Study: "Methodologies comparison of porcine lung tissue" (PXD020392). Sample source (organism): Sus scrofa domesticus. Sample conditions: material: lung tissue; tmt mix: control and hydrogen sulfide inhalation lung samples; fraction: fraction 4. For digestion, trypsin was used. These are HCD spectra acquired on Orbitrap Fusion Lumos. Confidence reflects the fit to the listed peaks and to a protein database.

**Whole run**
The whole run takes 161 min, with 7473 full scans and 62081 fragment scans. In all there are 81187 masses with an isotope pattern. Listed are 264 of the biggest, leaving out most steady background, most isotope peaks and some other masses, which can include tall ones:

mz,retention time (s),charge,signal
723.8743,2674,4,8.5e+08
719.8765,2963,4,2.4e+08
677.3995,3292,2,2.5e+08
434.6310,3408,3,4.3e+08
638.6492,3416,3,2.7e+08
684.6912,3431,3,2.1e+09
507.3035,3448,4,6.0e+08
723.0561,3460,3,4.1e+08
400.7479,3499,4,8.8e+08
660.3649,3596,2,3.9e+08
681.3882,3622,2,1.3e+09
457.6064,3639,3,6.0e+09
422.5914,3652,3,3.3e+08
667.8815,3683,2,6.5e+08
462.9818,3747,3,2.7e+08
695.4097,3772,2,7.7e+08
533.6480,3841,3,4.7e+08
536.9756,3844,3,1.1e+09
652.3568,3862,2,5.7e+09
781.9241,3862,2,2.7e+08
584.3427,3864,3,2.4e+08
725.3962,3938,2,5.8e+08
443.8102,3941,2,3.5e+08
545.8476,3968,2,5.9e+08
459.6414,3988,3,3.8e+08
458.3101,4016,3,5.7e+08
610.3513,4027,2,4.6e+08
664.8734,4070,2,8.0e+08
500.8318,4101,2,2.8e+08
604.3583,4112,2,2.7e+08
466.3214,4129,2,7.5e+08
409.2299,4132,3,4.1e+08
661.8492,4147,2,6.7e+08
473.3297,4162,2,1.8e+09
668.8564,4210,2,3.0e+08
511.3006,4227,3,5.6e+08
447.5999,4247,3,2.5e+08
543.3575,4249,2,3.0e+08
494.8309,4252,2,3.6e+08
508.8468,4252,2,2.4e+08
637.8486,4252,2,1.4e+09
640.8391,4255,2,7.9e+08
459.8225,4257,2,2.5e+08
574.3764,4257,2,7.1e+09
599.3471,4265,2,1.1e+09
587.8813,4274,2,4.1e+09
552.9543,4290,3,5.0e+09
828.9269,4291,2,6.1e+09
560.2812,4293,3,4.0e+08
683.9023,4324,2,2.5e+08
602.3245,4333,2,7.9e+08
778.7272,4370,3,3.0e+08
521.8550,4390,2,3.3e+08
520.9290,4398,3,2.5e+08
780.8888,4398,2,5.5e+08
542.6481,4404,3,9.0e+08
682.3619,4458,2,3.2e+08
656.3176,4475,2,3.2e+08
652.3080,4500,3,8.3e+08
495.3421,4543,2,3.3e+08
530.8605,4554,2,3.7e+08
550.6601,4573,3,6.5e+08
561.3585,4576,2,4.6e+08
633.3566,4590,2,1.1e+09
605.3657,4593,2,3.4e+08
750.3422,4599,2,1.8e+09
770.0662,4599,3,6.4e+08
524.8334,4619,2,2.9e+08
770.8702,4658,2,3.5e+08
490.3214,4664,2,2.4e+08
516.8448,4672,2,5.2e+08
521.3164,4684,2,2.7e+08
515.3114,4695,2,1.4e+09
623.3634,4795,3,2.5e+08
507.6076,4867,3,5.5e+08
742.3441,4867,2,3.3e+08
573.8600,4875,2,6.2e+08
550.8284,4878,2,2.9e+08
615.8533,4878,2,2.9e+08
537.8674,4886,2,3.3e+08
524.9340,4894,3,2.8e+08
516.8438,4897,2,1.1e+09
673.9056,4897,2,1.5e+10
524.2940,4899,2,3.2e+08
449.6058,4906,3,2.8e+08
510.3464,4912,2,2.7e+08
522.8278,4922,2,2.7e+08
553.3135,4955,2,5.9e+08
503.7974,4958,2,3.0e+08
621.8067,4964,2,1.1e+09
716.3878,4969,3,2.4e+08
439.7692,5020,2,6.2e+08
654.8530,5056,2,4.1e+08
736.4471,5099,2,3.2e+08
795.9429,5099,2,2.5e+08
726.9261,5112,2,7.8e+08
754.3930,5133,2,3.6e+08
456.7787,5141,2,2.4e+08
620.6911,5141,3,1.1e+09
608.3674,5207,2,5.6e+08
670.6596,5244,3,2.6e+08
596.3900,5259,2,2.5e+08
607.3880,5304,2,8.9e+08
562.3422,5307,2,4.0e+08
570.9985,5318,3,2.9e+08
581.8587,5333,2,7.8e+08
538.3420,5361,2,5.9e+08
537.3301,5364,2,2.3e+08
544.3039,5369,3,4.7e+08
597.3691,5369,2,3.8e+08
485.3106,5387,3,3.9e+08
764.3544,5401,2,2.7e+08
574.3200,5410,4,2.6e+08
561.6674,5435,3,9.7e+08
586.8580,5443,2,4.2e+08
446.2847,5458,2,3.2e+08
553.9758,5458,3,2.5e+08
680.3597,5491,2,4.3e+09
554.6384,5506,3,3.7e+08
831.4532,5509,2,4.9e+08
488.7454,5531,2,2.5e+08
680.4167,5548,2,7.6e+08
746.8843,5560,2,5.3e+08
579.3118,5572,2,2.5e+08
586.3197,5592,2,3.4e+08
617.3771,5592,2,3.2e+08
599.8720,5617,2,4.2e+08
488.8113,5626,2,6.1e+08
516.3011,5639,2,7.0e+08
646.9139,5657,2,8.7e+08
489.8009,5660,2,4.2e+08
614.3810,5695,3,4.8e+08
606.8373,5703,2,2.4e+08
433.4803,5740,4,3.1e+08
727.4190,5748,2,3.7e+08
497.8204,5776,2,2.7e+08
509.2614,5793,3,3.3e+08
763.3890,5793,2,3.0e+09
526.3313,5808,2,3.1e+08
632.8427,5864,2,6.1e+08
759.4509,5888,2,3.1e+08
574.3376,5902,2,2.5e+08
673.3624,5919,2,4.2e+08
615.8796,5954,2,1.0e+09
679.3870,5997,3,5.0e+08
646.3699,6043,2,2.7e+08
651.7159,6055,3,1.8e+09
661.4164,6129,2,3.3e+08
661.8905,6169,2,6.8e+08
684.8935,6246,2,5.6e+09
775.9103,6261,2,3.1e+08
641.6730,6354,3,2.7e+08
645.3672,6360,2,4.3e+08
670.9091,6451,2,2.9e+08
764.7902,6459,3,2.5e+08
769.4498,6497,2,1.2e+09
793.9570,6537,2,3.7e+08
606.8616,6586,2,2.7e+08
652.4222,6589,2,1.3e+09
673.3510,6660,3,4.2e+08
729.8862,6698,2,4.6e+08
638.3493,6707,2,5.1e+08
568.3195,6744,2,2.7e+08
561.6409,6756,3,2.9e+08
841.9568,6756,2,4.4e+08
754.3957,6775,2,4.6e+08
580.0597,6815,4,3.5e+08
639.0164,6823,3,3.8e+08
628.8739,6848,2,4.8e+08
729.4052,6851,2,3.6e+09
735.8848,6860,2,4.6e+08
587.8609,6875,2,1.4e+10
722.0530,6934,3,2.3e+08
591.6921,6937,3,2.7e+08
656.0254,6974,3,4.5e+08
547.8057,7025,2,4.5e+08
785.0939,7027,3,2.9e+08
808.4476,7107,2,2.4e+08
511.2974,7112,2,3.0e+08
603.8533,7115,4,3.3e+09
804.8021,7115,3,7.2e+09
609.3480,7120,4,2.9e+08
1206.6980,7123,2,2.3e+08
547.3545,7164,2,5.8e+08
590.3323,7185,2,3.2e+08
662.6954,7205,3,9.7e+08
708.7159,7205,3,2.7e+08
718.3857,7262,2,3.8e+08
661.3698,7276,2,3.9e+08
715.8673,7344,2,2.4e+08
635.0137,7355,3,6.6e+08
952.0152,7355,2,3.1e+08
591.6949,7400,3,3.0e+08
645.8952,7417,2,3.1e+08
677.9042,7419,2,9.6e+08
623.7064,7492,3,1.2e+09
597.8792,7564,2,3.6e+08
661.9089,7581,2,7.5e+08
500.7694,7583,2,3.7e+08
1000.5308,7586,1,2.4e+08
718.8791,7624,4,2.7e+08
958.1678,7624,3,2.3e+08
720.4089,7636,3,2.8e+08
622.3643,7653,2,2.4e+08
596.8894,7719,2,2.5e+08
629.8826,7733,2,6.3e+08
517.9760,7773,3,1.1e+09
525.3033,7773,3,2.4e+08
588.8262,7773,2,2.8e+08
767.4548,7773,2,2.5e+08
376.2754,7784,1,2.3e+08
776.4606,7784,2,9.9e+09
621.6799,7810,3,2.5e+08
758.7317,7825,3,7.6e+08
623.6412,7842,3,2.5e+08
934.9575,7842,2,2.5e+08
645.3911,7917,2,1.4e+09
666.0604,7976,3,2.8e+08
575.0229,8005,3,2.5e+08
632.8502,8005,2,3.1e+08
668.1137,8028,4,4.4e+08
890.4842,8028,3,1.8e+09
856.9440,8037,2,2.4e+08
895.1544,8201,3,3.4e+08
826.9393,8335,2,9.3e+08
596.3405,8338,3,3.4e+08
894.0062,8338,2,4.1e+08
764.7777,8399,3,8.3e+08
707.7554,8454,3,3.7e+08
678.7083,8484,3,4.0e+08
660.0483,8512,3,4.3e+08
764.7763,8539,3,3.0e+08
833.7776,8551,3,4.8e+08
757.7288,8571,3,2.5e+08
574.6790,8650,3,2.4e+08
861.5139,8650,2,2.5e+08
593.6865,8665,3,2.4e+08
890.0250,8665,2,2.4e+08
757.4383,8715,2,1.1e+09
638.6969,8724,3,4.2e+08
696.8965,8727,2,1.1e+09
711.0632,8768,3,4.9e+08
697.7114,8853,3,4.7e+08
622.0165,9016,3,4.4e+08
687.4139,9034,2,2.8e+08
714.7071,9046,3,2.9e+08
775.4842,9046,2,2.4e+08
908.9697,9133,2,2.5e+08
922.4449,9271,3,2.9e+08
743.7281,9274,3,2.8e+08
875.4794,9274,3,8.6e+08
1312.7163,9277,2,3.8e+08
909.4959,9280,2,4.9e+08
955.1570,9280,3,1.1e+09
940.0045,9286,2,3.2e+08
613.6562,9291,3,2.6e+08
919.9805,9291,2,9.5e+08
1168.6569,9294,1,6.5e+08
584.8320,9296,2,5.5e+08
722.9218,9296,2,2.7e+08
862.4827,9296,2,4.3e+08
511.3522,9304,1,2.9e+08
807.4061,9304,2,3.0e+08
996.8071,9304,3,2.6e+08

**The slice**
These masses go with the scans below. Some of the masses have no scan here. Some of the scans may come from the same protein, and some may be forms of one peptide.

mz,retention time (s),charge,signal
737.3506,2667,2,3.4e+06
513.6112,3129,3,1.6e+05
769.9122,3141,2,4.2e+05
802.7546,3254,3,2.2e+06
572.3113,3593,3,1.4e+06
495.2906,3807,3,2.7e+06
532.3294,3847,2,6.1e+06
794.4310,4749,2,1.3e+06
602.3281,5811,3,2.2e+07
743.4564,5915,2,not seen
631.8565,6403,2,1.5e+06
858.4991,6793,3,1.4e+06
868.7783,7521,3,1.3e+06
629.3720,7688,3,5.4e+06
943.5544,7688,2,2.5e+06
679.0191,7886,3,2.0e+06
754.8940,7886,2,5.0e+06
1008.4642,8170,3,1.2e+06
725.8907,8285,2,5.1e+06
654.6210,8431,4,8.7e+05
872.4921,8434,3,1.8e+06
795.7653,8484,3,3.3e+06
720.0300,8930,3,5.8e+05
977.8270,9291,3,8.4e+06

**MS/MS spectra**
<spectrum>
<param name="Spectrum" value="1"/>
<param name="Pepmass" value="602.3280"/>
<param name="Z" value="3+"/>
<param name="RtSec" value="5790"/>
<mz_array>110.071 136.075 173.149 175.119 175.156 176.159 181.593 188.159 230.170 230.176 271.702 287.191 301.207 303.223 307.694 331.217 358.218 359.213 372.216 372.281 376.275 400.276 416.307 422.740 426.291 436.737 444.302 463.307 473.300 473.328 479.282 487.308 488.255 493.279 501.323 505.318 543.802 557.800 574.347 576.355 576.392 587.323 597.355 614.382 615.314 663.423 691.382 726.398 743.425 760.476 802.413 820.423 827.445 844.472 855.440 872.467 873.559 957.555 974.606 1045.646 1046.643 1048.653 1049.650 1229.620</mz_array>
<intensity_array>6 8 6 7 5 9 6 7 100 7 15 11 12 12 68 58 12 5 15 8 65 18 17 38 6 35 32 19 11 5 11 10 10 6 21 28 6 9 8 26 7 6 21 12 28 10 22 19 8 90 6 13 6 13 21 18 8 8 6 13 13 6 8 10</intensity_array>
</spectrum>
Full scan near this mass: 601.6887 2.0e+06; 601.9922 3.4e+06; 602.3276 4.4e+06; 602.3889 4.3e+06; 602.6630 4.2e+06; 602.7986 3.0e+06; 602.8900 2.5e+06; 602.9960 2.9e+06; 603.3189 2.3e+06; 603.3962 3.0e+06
Ranking:
- (tmt)-RLDEELEDAEK(tmt) | firm
Identified fragments: 230.170 (intact tag), 307.694 (b3++), 372.216 (b4++), 376.275 (y1), 436.737 (b5++), 487.308 (y2-H2O), 493.279 (b6++), 505.318 (y2), 557.800 (b7++), 576.355 (y3), 597.355 (b3-NH3), 614.382 (b3), 615.314 (b8++), 691.382 (y4), 726.398 (b4-NH3), 743.425 (b4), 802.413 (y5-H2O), 820.423 (y5), 844.472 (a5), 855.440 (b5-NH3), 872.467 (b5), 1229.620 (b8)

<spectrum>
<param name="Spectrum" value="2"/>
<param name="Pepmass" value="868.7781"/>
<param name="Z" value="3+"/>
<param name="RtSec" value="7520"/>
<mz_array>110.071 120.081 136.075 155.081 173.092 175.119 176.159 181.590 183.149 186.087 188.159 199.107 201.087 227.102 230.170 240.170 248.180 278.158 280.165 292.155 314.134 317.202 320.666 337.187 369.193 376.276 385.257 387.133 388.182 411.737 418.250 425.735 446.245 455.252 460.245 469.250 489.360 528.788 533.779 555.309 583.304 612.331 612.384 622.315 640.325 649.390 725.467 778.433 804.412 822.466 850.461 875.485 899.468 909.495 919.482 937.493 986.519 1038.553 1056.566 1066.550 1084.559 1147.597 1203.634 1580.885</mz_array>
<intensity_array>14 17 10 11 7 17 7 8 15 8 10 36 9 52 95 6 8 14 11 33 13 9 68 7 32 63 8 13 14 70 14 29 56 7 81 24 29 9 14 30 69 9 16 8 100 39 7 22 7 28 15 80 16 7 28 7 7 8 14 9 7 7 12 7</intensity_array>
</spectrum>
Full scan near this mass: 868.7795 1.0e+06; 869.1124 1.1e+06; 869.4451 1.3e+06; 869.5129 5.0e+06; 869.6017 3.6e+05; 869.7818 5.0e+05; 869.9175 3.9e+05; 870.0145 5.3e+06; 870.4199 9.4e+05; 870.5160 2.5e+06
Ranking:
- (tmt)-SEHGPISFFPESGQPEC(cam)LK(tmt) | firm
Identified fragments: 110.071 (immonium H), 120.081 (immonium F), 155.081 (internal GP), 186.087 (internal GQ), 199.107 (internal PE-CO), 227.102 (internal PE), 230.170 (intact tag), 292.155 (b3++), 314.134 (internal PES), 317.202 (b1), 320.666 (b4++), 369.193 (b5++), 376.276 (y1), 387.133 (internal PEC(cam)), 418.250 (a2), 425.735 (b6++), 446.245 (b2), 460.245 (b7-H2O++), 469.250 (b7++), 489.360 (y2), 533.779 (b8-H2O++), 555.309 (a3), 583.304 (b3), 612.331 (a4), 622.315 (b4-H2O), 640.325 (b4), 649.390 (y3), 778.433 (y4), 822.466 (a6), 850.461 (b6), 875.485 (y5), 909.495 (a7), 919.482 (b7-H2O), 937.493 (b7), 986.519 (y6-NH3), 1056.566 (a8), 1066.550 (b8-H2O), 1084.559 (b8), 1147.597 (y8)

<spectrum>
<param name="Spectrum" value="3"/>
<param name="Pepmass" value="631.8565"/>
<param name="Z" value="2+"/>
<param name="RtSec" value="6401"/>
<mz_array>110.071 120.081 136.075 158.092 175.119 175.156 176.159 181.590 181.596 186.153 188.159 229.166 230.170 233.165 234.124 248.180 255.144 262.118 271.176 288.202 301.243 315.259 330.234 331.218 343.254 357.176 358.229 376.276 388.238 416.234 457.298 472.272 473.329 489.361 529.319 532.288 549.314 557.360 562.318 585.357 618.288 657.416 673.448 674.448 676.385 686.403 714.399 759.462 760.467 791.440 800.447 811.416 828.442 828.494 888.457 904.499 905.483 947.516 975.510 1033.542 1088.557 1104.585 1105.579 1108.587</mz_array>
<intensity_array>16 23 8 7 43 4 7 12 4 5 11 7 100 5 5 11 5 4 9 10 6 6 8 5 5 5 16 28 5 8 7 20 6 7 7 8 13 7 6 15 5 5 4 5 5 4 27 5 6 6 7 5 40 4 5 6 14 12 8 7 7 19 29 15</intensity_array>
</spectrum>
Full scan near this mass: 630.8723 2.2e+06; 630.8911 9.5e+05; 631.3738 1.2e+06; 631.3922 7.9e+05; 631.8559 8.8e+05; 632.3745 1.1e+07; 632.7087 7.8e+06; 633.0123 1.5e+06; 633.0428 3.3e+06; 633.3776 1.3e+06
Ranking:
- (tmt)-QNLENFIR | firm
Identified fragments: 120.081 (immonium F), 158.092 (y1-NH3), 175.119 (y1), 230.170 (intact tag), 271.176 (y2-NH3), 288.202 (y2), 330.234 (a1), 357.176 (internal NLE), 358.229 (b1), 472.272 (b2), 532.288 (y4-NH3), 549.314 (y4), 557.360 (a3), 585.357 (b3), 686.403 (a4), 714.399 (b4), 791.440 (y6), 800.447 (a5), 811.416 (b5-NH3), 828.442 (b5), 888.457 (y7-NH3), 905.483 (y7), 947.516 (a6), 975.510 (b6)
Likely interfering peptide: (tmt)-GEIFLDEEK(tmt)K(tmt) [z=3] - 376.276 (y1), 416.234 (b2), 529.319 (b3), 676.385 (b4), 904.499 (b6), 1033.542 (b7)

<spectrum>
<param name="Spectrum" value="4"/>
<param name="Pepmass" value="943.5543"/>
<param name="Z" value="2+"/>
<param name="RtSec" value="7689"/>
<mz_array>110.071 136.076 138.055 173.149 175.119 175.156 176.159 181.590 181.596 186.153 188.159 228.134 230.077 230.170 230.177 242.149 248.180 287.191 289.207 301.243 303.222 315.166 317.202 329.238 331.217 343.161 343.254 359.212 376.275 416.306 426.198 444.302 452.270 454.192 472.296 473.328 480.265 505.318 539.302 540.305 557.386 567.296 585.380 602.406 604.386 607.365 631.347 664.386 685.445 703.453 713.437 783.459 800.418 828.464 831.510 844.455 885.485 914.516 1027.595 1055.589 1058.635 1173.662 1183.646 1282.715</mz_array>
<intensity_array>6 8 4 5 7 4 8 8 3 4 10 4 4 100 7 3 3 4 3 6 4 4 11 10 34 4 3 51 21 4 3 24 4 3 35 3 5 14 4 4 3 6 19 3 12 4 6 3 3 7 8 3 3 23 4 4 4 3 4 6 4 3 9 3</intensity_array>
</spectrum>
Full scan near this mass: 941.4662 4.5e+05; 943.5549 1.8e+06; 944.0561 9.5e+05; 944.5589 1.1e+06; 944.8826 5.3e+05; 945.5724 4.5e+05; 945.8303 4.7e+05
Ranking:
- (tmt)-EILQDGGLQVVEK(tmt) | firm
Identified fragments: 228.134 (internal QV), 230.077 (internal DGG), 230.170 (intact tag), 242.149 (internal LQ), 331.217 (a1), 343.161 (internal DGGL), 359.212 (b1), 376.275 (y1), 444.302 (a2), 472.296 (b2), 505.318 (y2), 557.386 (a3), 585.380 (b3), 604.386 (y3), 685.445 (y4-H2O), 703.453 (y4), 713.437 (b4), 828.464 (b5), 831.510 (y5), 885.485 (b6), 1027.595 (a8), 1055.589 (b8), 1058.635 (y8), 1173.662 (y9), 1183.646 (b9), 1282.715 (b10)

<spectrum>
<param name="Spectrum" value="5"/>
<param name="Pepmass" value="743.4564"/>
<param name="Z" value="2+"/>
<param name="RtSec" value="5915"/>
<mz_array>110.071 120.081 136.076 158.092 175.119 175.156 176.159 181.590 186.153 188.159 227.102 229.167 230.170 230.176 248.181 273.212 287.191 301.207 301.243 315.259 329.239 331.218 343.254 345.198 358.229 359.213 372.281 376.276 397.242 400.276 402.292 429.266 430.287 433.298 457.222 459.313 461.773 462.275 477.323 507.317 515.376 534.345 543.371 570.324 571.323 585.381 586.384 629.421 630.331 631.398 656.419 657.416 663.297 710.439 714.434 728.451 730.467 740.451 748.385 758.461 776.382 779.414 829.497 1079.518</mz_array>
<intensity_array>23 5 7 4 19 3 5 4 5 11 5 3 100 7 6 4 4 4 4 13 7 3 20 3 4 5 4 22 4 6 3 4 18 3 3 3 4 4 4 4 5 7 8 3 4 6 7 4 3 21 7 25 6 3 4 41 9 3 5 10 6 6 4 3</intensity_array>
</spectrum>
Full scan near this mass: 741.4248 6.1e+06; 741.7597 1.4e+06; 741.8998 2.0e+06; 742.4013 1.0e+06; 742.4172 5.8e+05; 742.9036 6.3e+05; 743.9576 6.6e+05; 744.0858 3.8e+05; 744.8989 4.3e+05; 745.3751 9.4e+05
Ranking:
- (tmt)-LSLNTPPGTK(tmt) | firm
Identified fragments: 230.170 (intact tag), 315.259 (a1), 343.254 (b1), 376.276 (y1), 402.292 (a2), 430.287 (b2), 459.313 (y2-H2O), 477.323 (y2), 515.376 (a3), 534.345 (y3), 543.371 (b3), 629.421 (a4), 631.398 (y4), 657.416 (b4), 710.439 (y5-H2O), 728.451 (y5), 730.467 (a5), 740.451 (b5-H2O), 758.461 (b5), 829.497 (y6)

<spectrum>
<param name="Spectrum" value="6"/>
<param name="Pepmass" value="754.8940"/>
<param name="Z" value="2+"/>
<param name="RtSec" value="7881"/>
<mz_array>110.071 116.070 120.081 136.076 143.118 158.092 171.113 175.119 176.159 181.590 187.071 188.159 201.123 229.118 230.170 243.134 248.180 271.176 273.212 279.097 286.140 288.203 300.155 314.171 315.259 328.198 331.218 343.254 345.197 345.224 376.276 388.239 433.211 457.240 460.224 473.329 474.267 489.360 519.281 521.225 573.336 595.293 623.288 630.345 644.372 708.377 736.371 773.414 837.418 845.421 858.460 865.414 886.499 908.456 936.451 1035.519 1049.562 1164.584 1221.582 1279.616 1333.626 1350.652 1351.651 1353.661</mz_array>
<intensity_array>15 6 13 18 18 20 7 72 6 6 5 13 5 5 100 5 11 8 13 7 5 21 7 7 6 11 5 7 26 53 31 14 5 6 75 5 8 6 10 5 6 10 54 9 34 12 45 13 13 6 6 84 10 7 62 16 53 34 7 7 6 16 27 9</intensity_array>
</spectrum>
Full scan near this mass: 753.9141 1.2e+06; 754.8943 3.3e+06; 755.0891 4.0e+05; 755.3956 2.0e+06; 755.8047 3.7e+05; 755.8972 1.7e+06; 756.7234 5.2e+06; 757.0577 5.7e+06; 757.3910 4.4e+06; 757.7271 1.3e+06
Ranking:
- (tmt)-DDYLEAVEGIR | firm
Identified fragments: 136.076 (immonium Y), 143.118 (internal AV-CO), 158.092 (y1-NH3), 171.113 (internal AV), 175.119 (y1), 187.071 (internal EG), 201.123 (internal VE-CO), 229.118 (internal VE), 230.170 (intact tag), 243.134 (internal LE), 271.176 (y2-NH3), 279.097 (internal DY), 286.140 (internal VEG), 288.203 (y2), 300.155 (internal EAV), 314.171 (internal LEA), 328.198 (y3-NH3), 345.197 (b1), 345.224 (y3), 457.240 (y4-NH3), 460.224 (b2), 474.267 (y4), 521.225 (internal DYLE), 573.336 (y5), 595.293 (a3), 623.288 (b3), 644.372 (y6), 708.377 (a4), 736.371 (b4), 773.414 (y7), 837.418 (a5), 865.414 (b5), 886.499 (y8), 908.456 (a6), 936.451 (b6), 1035.519 (b7), 1049.562 (y9), 1221.582 (b9)

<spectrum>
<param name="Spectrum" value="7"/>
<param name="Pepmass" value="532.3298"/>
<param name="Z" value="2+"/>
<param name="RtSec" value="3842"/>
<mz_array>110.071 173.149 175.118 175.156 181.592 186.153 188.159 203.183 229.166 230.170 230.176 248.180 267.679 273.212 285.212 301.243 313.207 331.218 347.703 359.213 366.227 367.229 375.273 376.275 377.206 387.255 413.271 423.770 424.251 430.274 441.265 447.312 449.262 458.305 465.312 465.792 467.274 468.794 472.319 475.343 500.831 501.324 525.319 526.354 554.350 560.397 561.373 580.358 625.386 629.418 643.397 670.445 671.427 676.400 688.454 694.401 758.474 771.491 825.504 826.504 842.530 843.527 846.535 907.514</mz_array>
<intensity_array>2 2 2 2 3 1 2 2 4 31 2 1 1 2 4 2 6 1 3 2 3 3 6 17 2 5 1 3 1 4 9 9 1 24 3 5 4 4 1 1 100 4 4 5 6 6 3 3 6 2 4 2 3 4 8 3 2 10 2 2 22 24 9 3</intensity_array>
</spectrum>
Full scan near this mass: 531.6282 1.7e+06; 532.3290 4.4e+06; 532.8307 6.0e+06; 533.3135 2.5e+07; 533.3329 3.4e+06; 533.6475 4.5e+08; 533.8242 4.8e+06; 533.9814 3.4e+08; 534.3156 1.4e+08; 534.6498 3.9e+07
Ranking: not identified

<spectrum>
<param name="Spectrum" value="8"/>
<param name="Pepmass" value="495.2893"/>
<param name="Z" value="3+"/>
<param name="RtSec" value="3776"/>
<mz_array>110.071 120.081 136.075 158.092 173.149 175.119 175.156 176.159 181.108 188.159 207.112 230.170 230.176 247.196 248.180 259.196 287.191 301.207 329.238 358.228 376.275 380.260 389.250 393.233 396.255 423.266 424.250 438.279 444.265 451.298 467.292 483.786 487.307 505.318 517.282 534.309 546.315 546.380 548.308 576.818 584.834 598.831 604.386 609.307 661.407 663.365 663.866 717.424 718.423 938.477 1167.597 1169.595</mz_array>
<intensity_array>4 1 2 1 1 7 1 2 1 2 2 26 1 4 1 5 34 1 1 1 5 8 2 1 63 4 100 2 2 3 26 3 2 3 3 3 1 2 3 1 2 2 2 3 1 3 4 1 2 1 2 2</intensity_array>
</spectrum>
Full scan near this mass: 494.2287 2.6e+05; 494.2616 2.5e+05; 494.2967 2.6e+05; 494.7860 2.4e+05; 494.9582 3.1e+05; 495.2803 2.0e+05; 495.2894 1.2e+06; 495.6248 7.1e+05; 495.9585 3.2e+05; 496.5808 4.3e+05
Ranking:
- (tmt)-YTDK(tmt)ETLR | good
Identified fragments: 136.075 (immonium Y), 158.092 (y1-NH3), 175.119 (y1), 230.170 (intact tag), 389.250 (y3), 393.233 (b1), 438.279 (y5++), 483.786 (b4++), 546.315 (y7++), 548.308 (b5++), 598.831 (b6++), 609.307 (b3)

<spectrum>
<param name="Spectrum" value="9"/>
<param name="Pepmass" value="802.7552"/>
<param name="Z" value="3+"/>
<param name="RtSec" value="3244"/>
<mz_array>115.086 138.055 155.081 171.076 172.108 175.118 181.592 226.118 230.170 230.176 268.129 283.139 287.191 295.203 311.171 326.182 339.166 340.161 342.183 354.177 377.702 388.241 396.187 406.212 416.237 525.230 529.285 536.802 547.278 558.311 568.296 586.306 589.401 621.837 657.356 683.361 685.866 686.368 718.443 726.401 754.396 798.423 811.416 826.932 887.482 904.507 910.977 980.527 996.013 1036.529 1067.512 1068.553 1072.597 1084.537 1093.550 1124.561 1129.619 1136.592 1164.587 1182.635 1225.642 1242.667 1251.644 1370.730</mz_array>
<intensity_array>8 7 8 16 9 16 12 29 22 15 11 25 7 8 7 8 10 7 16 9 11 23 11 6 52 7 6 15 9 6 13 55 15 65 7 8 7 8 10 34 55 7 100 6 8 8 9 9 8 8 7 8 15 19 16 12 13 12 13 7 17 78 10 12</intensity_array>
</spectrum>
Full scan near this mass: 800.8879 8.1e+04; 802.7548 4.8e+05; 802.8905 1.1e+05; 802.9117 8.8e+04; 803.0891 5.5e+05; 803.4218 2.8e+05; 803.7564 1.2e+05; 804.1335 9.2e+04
Ranking:
- (tmt)-GEP(ox)GPAGPQGAP(ox)GPAGEEGK(tmt)R | good
Identified fragments: 155.081 (internal GP), 171.076 (internal P(ox)G), 175.118 (y1), 226.118 (internal PQ), 230.170 (intact tag), 268.129 (internal P(ox)GP), 283.139 (internal GPQ), 287.191 (b1), 295.203 (y3++), 339.166 (internal P(ox)GPA), 340.161 (internal GPQG), 354.177 (internal AGPQ), 388.241 (a2), 396.187 (internal P(ox)GPAG), 416.237 (b2), 525.230 (internal P(ox)GPAGE), 529.285 (b3), 536.802 (y8++), 558.311 (a4), 568.296 (b4-H2O), 586.306 (b4), 589.401 (y3), 621.837 (y10++), 657.356 (y11++), 683.361 (b5), 685.866 (y12++), 686.368 (y12++ isotope), 718.443 (y4), 726.401 (a6), 754.396 (b6), 798.423 (y14++), 811.416 (b7), 826.932 (y15++), 887.482 (y6-NH3), 904.507 (y6), 910.977 (y17++), 996.013 (y19++), 1036.529 (b9), 1072.597 (y8), 1093.550 (b10), 1129.619 (y9), 1136.592 (a11), 1164.587 (b11), 1225.642 (y10-NH3), 1242.667 (y10), 1370.730 (y12)

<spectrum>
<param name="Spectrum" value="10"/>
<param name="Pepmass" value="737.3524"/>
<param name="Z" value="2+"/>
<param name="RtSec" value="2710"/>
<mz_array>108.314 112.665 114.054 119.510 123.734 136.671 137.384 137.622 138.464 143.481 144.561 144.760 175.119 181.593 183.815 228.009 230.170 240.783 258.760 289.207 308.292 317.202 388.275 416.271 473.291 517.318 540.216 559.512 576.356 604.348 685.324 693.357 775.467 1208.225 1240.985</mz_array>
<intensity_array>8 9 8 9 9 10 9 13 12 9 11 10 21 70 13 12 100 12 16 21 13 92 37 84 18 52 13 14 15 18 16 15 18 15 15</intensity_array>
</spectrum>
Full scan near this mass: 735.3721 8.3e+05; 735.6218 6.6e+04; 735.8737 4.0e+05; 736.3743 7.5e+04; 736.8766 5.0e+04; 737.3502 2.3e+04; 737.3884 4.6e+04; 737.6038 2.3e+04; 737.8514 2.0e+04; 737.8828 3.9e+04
Ranking: no reliable match

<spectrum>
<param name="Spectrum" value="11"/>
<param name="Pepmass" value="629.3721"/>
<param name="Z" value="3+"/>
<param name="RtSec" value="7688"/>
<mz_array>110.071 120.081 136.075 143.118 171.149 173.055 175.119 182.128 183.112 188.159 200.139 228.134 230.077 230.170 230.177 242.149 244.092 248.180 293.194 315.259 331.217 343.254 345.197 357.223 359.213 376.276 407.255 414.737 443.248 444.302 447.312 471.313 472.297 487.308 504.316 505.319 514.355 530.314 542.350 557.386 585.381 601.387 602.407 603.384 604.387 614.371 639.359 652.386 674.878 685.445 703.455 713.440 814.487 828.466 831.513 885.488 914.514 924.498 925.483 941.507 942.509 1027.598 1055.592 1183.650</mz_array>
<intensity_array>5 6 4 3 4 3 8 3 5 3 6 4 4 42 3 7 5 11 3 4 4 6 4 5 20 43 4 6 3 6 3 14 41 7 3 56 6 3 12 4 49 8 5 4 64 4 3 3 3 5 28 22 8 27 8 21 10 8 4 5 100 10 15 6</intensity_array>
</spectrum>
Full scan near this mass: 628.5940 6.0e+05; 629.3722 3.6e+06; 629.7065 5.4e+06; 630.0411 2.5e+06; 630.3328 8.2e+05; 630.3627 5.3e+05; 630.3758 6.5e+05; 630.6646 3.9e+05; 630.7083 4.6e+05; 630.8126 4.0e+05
The same neutral mass as scan 4, in a different charge state and at about the same time. The peaks in common include that scan's b6, b8, b9, y1, y2, y3, y4 and y5.
Ranking:
- (tmt)-EILQDGGLQVVEK(tmt) | firm
Identified fragments: 173.055 (internal DG), 200.139 (internal QV-CO), 228.134 (internal QV), 230.077 (internal DGG), 230.170 (intact tag), 242.149 (internal LQ), 244.092 (internal QD), 331.217 (a1), 359.213 (b1), 376.276 (y1), 407.255 (y5-H2O++), 444.302 (a2), 472.297 (b2), 487.308 (y2-H2O), 505.319 (y2), 557.386 (a3), 585.381 (b3), 604.387 (y3), 685.445 (y4-H2O), 703.455 (y4), 713.440 (b4), 814.487 (y5-NH3), 828.466 (b5), 831.513 (y5), 885.488 (b6), 914.514 (a7), 924.498 (b7-H2O), 925.483 (b7-NH3), 942.509 (b7), 1027.598 (a8), 1055.592 (b8), 1183.650 (b9)

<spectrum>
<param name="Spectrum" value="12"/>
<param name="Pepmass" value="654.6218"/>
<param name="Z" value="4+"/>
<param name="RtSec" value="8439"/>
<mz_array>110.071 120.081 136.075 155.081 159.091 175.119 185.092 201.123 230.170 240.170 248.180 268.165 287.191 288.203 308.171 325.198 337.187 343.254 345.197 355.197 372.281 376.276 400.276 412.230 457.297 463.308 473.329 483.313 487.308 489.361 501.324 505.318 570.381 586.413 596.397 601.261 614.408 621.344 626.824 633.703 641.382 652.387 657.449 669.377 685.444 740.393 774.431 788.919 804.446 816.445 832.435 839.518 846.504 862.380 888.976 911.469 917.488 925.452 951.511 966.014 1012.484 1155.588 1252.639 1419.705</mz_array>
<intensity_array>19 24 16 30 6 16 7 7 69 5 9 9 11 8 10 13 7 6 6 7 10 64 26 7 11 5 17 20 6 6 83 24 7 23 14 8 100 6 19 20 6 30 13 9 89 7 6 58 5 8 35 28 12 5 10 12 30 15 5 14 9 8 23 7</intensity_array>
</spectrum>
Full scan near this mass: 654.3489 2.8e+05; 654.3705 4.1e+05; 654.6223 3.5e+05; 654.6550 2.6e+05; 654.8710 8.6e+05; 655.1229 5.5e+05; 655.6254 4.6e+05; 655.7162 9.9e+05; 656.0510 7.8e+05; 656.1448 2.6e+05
Ranking:
- (tmt)-GLTLAPGLSPARPPFGSDFEK(tmt) | firm
Identified fragments: 120.081 (immonium F), 155.081 (internal PG), 185.092 (internal SP), 201.123 (internal LS), 230.170 (intact tag), 268.165 (internal PGL), 287.191 (b1), 325.198 (internal PAR), 355.197 (internal PGLS), 372.281 (a2), 376.276 (y1), 400.276 (b2), 412.230 (internal SPAR), 473.329 (a3), 483.313 (b3-H2O), 487.308 (y2-H2O), 501.324 (b3), 505.318 (y2), 586.413 (a4), 596.397 (b4-H2O), 601.261 (internal PPFGSD), 614.408 (b4), 626.824 (y9++), 652.387 (y3), 657.449 (a5), 685.444 (b5), 740.393 (y11++), 788.919 (y12++), 832.435 (y13++), 839.518 (b7), 888.976 (y14++), 911.469 (y6), 917.488 (y15++), 966.014 (y16++), 1155.588 (y8), 1252.639 (y9)

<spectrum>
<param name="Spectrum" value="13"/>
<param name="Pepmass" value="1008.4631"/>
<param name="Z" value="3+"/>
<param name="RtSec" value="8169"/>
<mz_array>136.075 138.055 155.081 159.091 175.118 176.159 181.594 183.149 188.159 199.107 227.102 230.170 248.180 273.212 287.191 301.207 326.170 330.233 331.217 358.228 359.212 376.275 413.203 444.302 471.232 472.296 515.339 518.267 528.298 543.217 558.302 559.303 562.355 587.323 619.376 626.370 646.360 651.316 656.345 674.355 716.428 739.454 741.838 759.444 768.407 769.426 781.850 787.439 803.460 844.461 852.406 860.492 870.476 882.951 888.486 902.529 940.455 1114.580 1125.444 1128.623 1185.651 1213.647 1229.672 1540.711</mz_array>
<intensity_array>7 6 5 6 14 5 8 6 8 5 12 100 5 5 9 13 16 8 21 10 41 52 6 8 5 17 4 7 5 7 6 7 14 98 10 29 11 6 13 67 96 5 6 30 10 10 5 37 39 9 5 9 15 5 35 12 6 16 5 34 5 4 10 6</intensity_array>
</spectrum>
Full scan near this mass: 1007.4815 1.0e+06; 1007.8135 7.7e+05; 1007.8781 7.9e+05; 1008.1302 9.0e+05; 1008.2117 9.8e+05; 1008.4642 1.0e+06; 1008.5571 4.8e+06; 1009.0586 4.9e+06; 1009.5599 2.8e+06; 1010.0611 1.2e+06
Ranking: no peptide assigned
Seems to contain ions of: (tmt)-ELDSITPEVSPGWK(tmt) [z=2] - 376.275 (y1), 472.296 (b2), 562.355 (y2), 587.323 (b3), 619.376 (y3), 674.355 (b4), 716.428 (y4), 787.439 (b5), 803.460 (y5), 888.486 (b6), 902.529 (y6), 1114.580 (b8), 1128.623 (y8), 1213.647 (b9), 1229.672 (y9)

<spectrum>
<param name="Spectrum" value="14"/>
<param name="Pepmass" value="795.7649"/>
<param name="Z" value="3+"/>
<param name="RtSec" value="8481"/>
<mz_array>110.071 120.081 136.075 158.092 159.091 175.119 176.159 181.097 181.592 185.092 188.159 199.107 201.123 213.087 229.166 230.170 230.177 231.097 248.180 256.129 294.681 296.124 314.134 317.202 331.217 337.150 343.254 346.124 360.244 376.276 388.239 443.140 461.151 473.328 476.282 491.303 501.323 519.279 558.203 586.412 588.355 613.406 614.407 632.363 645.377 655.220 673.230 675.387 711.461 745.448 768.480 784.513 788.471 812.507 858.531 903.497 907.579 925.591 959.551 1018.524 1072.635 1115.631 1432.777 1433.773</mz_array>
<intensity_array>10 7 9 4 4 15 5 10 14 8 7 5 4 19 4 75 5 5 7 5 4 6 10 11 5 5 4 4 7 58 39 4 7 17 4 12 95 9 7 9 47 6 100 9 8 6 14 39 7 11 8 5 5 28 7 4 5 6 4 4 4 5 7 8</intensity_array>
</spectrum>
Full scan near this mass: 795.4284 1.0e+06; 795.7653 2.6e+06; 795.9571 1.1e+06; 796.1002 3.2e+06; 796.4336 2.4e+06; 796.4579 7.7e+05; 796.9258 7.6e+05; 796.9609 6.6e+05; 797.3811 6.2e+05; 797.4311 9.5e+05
Ranking:
- (tmt)-SALLPTIPDTEDDISPDK(tmt) | firm
Identified fragments: 181.097 (internal PT-H2O), 185.092 (internal SP), 199.107 (internal PT), 201.123 (internal IS), 213.087 (internal PD), 230.170 (intact tag), 231.097 (internal TE), 294.681 (y3++), 296.124 (internal PDT-H2O), 314.134 (internal PDT), 317.202 (b1), 346.124 (internal DTE), 360.244 (a2), 376.276 (y1), 388.239 (b2), 461.151 (internal DTED), 473.328 (a3), 491.303 (y2), 501.323 (b3), 558.203 (internal PDTED), 586.412 (a4), 588.355 (y3), 614.407 (b4), 673.230 (internal PDTEDD), 675.387 (y4), 711.461 (b5), 784.513 (a6), 788.471 (y5), 812.507 (b6), 903.497 (y6), 907.579 (b7-H2O), 925.591 (b7), 1018.524 (y7)
Likely interfering peptide: (tmt)-TGMILLAGEITSR [z=2] - 175.119 (y1), 476.282 (y4), 519.279 (b3), 632.363 (b4), 745.448 (b5), 858.531 (b6), 959.551 (y9), 1072.635 (y10), 1115.631 (b9)

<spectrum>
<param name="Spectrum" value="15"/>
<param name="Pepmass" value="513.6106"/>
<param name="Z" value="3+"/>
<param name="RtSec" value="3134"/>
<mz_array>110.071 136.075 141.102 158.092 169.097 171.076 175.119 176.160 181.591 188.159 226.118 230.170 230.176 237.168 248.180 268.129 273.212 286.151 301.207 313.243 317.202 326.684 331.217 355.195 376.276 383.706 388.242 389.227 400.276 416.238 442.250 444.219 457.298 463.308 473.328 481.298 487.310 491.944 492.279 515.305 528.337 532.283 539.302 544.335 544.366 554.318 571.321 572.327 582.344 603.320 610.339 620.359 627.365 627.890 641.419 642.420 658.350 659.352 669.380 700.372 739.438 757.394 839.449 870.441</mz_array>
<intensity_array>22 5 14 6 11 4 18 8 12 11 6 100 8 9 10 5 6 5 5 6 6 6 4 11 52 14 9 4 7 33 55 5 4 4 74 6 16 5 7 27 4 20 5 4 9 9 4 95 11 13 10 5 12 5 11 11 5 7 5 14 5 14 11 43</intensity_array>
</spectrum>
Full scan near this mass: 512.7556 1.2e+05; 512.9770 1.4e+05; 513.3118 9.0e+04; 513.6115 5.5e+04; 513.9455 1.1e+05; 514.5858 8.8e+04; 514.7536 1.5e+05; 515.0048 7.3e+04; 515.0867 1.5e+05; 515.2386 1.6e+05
Ranking:
- (tmt)-GEVGPP(ox)GPAGTAGAR | good
Identified fragments: 158.092 (y1-NH3), 175.119 (y1), 226.118 (internal GPA), 230.170 (intact tag), 268.129 (internal GPP(ox)), 286.151 (y3-NH3), 388.242 (a2), 416.238 (b2), 487.310 (a3), 515.305 (b3), 532.283 (y6), 554.318 (b4-H2O), 572.327 (b4), 603.320 (y7), 669.380 (b5), 700.372 (y8), 757.394 (y9), 839.449 (b7), 870.441 (y10)

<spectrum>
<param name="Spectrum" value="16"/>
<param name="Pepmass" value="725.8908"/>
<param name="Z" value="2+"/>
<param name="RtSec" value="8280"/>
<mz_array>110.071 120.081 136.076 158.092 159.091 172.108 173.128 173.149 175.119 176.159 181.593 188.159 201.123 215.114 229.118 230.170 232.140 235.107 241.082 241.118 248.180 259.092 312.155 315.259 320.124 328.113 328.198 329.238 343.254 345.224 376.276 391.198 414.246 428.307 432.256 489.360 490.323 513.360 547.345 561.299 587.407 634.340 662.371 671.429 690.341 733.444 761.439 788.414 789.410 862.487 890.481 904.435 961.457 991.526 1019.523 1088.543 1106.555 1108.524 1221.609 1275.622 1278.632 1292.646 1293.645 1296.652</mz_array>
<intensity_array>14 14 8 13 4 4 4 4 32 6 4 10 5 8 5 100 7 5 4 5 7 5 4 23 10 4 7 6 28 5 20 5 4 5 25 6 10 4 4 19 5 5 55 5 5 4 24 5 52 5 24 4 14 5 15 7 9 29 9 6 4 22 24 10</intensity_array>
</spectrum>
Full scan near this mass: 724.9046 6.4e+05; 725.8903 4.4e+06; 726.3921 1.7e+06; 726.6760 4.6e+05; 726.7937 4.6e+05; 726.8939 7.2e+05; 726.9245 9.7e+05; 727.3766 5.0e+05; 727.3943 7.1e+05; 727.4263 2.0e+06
Ranking:
- (tmt)-LFGDVEESLGR | firm
Identified fragments: 120.081 (immonium F), 158.092 (y1-NH3), 173.128 (internal SL-CO), 175.119 (y1), 201.123 (internal SL), 215.114 (y2-NH3), 229.118 (internal VE), 230.170 (intact tag), 232.140 (y2), 241.082 (internal EE-H2O), 259.092 (internal EE), 315.259 (a1), 320.124 (internal FGD), 328.198 (y3-NH3), 343.254 (b1), 345.224 (y3), 414.246 (y4-H2O), 432.256 (y4), 490.323 (b2), 547.345 (b3), 561.299 (y5), 662.371 (b4), 690.341 (y6), 733.444 (a5), 761.439 (b5), 789.410 (y7), 862.487 (a6), 890.481 (b6), 904.435 (y8), 961.457 (y9), 991.526 (a7), 1019.523 (b7), 1088.543 (b8-H2O), 1106.555 (b8), 1108.524 (y10)

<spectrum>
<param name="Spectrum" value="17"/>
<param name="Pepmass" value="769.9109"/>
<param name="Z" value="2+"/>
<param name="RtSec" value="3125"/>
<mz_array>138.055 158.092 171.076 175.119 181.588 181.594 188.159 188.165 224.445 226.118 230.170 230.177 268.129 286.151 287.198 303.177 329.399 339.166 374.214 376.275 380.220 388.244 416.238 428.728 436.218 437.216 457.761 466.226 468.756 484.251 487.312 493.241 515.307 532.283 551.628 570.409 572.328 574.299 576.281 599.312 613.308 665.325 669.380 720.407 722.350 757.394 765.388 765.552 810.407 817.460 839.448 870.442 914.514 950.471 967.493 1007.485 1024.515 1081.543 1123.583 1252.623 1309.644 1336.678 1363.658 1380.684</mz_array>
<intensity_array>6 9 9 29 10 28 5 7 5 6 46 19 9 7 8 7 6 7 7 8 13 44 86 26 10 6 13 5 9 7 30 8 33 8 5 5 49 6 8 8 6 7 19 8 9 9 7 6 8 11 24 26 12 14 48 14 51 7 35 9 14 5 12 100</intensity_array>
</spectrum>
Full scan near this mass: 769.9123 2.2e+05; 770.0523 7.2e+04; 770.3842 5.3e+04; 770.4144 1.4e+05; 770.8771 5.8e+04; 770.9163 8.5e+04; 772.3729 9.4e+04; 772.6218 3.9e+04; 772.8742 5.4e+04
Same neutral mass as scan 15, at another charge and at about the same time. The peaks in common include scan 15's b3, b4, b5, b7, y1, y6, y9 and y10.
Ranking:
- (tmt)-GEVGPP(ox)GPAGTAGAR | good
Identified fragments: 158.092 (y1-NH3), 171.076 (internal P(ox)G), 175.119 (y1), 226.118 (internal GPA), 230.170 (intact tag), 268.129 (internal GPP(ox)), 286.151 (y3-NH3), 303.177 (y3), 339.166 (internal P(ox)GPA), 374.214 (y4), 416.238 (b2), 436.218 (internal PP(ox)GPA), 484.251 (y11++), 487.312 (a3), 493.241 (internal PP(ox)GPAG), 515.307 (b3), 532.283 (y6), 572.328 (b4), 669.380 (b5), 757.394 (y9), 839.448 (b7), 870.442 (y10), 950.471 (y11-NH3), 967.493 (y11), 1007.485 (y12-NH3), 1024.515 (y12), 1123.583 (y13), 1252.623 (y14)

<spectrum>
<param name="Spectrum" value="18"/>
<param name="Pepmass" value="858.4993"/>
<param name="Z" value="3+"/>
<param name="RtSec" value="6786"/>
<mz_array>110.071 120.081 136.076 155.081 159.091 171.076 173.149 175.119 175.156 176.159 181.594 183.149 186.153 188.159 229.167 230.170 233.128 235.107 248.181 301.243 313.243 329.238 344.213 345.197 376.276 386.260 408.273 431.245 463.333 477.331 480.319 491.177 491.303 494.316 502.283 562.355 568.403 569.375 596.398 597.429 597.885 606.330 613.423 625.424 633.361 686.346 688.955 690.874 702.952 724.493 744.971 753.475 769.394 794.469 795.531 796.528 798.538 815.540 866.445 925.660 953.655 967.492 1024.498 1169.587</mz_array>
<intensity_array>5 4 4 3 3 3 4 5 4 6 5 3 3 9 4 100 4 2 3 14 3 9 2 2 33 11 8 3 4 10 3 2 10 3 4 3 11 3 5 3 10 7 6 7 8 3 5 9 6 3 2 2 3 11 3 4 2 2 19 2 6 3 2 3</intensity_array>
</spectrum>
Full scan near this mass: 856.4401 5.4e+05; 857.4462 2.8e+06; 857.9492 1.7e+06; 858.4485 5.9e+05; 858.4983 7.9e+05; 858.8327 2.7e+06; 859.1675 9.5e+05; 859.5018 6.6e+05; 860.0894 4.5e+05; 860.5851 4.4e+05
Ranking:
- (tmt)-VGPIK(tmt)PSGPITTTPYDDK(tmt) | firm
Identified fragments: 136.076 (immonium Y), 230.170 (intact tag), 301.243 (a1), 329.238 (b1), 376.276 (y1), 386.260 (b2), 477.331 (b5++), 491.177 (internal PYDD), 491.303 (y2), 568.403 (a4), 569.375 (b7++), 596.398 (b4), 597.885 (b8++), 606.330 (y3), 625.424 (internal GPIK(tmt)), 702.952 (b10++), 753.475 (b11++), 769.394 (y4), 866.445 (y5), 925.660 (a5), 953.655 (b5), 967.492 (y6), 1169.587 (y8)

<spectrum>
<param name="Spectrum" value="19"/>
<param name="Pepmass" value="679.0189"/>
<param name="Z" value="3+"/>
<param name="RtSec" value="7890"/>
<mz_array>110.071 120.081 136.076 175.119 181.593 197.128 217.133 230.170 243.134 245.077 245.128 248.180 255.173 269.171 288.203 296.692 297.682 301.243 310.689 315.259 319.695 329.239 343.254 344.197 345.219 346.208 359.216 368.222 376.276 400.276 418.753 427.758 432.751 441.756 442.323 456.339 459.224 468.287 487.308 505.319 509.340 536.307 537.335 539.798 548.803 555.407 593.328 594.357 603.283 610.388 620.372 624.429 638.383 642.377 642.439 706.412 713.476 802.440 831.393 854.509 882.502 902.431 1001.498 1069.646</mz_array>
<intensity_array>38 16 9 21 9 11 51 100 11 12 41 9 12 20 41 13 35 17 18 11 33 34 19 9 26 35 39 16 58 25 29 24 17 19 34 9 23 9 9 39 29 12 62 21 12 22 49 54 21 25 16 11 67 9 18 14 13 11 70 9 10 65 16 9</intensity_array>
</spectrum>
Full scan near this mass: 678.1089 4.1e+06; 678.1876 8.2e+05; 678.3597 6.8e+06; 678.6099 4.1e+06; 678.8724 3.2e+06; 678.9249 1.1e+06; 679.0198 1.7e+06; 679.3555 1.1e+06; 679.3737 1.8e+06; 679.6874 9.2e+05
Ranking:
- (tmt)-EEDLDAVEAQIGC(cam)K(tmt) | firm
Identified fragments: 230.170 (intact tag), 359.216 (b1), 376.276 (y1), 536.307 (y2), 593.328 (y3), 603.283 (b3), 706.412 (y4), 831.393 (b5), 902.431 (b6), 1001.498 (b7)

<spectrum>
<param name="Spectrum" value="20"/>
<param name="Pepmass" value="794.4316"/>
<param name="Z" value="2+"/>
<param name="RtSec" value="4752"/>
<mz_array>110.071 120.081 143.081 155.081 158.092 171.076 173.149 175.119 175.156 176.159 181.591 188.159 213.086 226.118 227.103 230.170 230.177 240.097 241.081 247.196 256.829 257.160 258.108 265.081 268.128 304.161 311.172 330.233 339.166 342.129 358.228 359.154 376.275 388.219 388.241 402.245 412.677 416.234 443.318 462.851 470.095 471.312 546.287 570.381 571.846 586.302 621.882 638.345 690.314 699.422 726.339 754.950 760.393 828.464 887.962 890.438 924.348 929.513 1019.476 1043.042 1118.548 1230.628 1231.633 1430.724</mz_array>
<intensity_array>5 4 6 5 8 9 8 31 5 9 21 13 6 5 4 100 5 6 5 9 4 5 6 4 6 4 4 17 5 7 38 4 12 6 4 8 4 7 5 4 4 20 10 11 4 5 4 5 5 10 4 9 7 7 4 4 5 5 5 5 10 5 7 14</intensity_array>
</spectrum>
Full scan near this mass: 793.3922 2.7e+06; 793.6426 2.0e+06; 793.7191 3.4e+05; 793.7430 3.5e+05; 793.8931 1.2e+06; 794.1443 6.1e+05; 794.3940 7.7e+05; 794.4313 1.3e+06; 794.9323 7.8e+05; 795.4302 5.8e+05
Ranking:
- (tmt)-QLVEETQEQVR | firm
Identified fragments: 158.092 (y1-NH3), 175.119 (y1), 230.170 (intact tag), 257.160 (y2-NH3), 330.233 (a1), 358.228 (b1), 359.154 (internal ETQ), 402.245 (y3), 443.318 (a2), 471.312 (b2), 570.381 (b3), 699.422 (b4), 760.393 (y6), 828.464 (b5), 929.513 (b6), 1230.628 (y10), 1231.633 (y10 isotope)

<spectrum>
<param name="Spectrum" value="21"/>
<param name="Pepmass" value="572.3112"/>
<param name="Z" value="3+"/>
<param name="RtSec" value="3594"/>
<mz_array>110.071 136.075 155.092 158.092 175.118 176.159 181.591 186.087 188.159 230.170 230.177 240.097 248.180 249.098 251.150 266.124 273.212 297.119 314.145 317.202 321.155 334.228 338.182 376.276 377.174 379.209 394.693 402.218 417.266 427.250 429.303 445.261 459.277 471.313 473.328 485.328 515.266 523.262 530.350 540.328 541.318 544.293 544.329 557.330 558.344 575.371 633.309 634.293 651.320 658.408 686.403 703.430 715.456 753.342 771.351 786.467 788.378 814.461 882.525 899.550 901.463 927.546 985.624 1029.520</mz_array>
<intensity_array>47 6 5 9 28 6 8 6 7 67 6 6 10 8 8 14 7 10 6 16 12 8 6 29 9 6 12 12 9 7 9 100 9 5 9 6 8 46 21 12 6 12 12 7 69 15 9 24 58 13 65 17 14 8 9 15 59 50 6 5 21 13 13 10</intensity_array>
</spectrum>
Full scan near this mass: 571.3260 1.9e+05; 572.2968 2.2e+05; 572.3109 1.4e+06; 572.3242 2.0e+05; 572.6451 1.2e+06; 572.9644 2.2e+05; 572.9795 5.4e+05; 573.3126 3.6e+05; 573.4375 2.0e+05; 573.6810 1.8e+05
Ranking:
- (tmt)-SQLQQLHQGQYR | firm
Identified fragments: 110.071 (immonium H), 136.075 (immonium Y), 158.092 (y1-NH3), 175.118 (y1), 186.087 (internal QG), 230.170 (intact tag), 251.150 (internal LH), 266.124 (internal HQ), 314.145 (internal QGQ), 317.202 (b1), 321.155 (y2-NH3), 338.182 (y2), 379.209 (internal QLH), 394.693 (y6++), 417.266 (a2), 427.250 (b2-H2O), 445.261 (b2), 515.266 (y8++), 523.262 (y4), 530.350 (a3), 540.328 (b3-H2O), 541.318 (b3-NH3), 558.344 (b3), 634.293 (y5-NH3), 651.320 (y5), 658.408 (a4), 686.403 (b4), 771.351 (y6-NH3), 786.467 (a5), 788.378 (y6), 814.461 (b5), 899.550 (a6), 901.463 (y7), 927.546 (b6), 1029.520 (y8)

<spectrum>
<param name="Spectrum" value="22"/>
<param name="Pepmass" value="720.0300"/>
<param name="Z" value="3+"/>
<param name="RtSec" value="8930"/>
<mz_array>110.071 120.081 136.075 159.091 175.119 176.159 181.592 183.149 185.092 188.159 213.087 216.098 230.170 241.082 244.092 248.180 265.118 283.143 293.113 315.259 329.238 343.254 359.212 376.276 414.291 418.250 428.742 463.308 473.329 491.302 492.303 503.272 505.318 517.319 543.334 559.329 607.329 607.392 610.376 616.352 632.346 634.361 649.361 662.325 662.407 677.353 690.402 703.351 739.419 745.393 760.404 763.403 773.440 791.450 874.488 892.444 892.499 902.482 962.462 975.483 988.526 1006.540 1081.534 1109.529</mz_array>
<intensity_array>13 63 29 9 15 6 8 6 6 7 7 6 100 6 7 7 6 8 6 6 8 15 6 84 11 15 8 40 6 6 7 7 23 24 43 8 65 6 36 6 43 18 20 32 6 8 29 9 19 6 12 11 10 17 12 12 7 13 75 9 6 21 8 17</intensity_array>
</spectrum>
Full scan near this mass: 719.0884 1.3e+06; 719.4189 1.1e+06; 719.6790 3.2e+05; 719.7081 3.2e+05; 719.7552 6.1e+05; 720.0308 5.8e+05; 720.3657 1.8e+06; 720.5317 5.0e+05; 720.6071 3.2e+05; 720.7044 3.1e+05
Ranking:
- (tmt)-STVDQSDFFYEFSK(tmt) | firm
Identified fragments: 120.081 (immonium F), 136.075 (immonium Y), 216.098 (internal QS), 230.170 (intact tag), 244.092 (internal DQ), 265.118 (internal YE-CO), 293.113 (internal YE), 376.276 (y1), 418.250 (b2), 463.308 (y2), 517.319 (b3), 610.376 (y3), 632.346 (b4), 739.419 (y4), 760.404 (b5), 902.482 (y5), 962.462 (b7), 1081.534 (a8), 1109.529 (b8)
Likely interfering peptide: (tmt)-IAEFTTNLM(ox)EEEEK(tmt) [z=3] - 414.291 (b2), 505.318 (y2), 543.334 (b3), 634.361 (y3), 690.402 (b4), 763.403 (y4), 791.450 (b5), 892.444 (y5), 892.499 (b6), 1006.540 (b7)

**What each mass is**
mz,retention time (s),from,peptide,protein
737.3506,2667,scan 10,unknown,-
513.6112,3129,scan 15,(tmt)-GEVGPP(ox)GPAGTAGAR,COL2A1
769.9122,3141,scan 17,(tmt)-GEVGPP(ox)GPAGTAGAR,COL2A1
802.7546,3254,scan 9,(tmt)-GEP(ox)GPAGPQGAP(ox)GPAGEEGK(tmt)R,COL2A1
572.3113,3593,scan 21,(tmt)-SQLQQLHQGQYR,Tudor domain-containing protein 3 (A0A8D1THX0)
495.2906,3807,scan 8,(tmt)-YTDK(tmt)ETLR,HERC4
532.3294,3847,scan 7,unknown,-
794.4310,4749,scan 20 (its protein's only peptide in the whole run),(tmt)-QLVEETQEQVR,HAUS5 (rests on one peptide)
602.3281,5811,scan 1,(tmt)-RLDEELEDAEK(tmt),26S proteasome non-ATPase regulatory subunit 6 (A0A8D0WYR5)
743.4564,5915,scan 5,(tmt)-LSLNTPPGTK(tmt),Tudor domain-containing protein 3 (A0A8D1THX0)
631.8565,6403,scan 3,(tmt)-QNLENFIR,TUT7
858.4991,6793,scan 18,(tmt)-VGPIK(tmt)PSGPITTTPYDDK(tmt),Tudor domain-containing protein 3 (A0A8D1THX0)
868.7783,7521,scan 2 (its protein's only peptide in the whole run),(tmt)-SEHGPISFFPESGQPEC(cam)LK(tmt),ZNF512 (rests on one peptide)
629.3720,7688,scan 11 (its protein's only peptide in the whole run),(tmt)-EILQDGGLQVVEK(tmt),PHGDH (rests on one peptide)
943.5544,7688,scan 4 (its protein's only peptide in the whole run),(tmt)-EILQDGGLQVVEK(tmt),PHGDH (rests on one peptide)
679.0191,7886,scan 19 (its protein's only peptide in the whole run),(tmt)-EEDLDAVEAQIGC(cam)K(tmt),F-box only protein 3 (A0A8D1Y7N7) (rests on one peptide)
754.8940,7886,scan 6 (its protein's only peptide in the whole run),(tmt)-DDYLEAVEGIR,"alpha-1,2-Mannosidase (A0A8D0YH30) (rests on one peptide)"
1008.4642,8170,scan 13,unknown,-
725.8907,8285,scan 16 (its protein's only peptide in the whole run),(tmt)-LFGDVEESLGR,Conserved oligomeric Golgi complex subunit 8 (A0A8D1Z2P7) (rests on one peptide)
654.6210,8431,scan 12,(tmt)-GLTLAPGLSPARPPFGSDFEK(tmt),IRF2BP1
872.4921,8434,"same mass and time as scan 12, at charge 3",(tmt)-GLTLAPGLSPARPPFGSDFEK(tmt),IRF2BP1
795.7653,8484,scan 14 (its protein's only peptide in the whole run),(tmt)-SALLPTIPDTEDDISPDK(tmt),CRBN (rests on one peptide)
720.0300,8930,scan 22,(tmt)-STVDQSDFFYEFSK(tmt),TUT7
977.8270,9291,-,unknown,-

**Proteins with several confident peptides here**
- Scans 3 and 22: 2 peptides of RNA uridylyltransferase (TUT7, A0A4X1V1J1). These scans cover residues 942-955 and 1030-1037 of its 1544 residues.
- Scans 5, 18 and 21: 3 peptides of Tudor domain-containing protein 3 (A0A8D1THX0). These scans cover residues 117-126, 384-395 and 601-618 of its 782 residues.
- Scans 9, 15 and 17: 2 peptides of Collagen type II alpha 1 chain (COL2A1, A0A8D0WGK8). These scans cover residues 471-491 and 804-818 of its 1487 residues.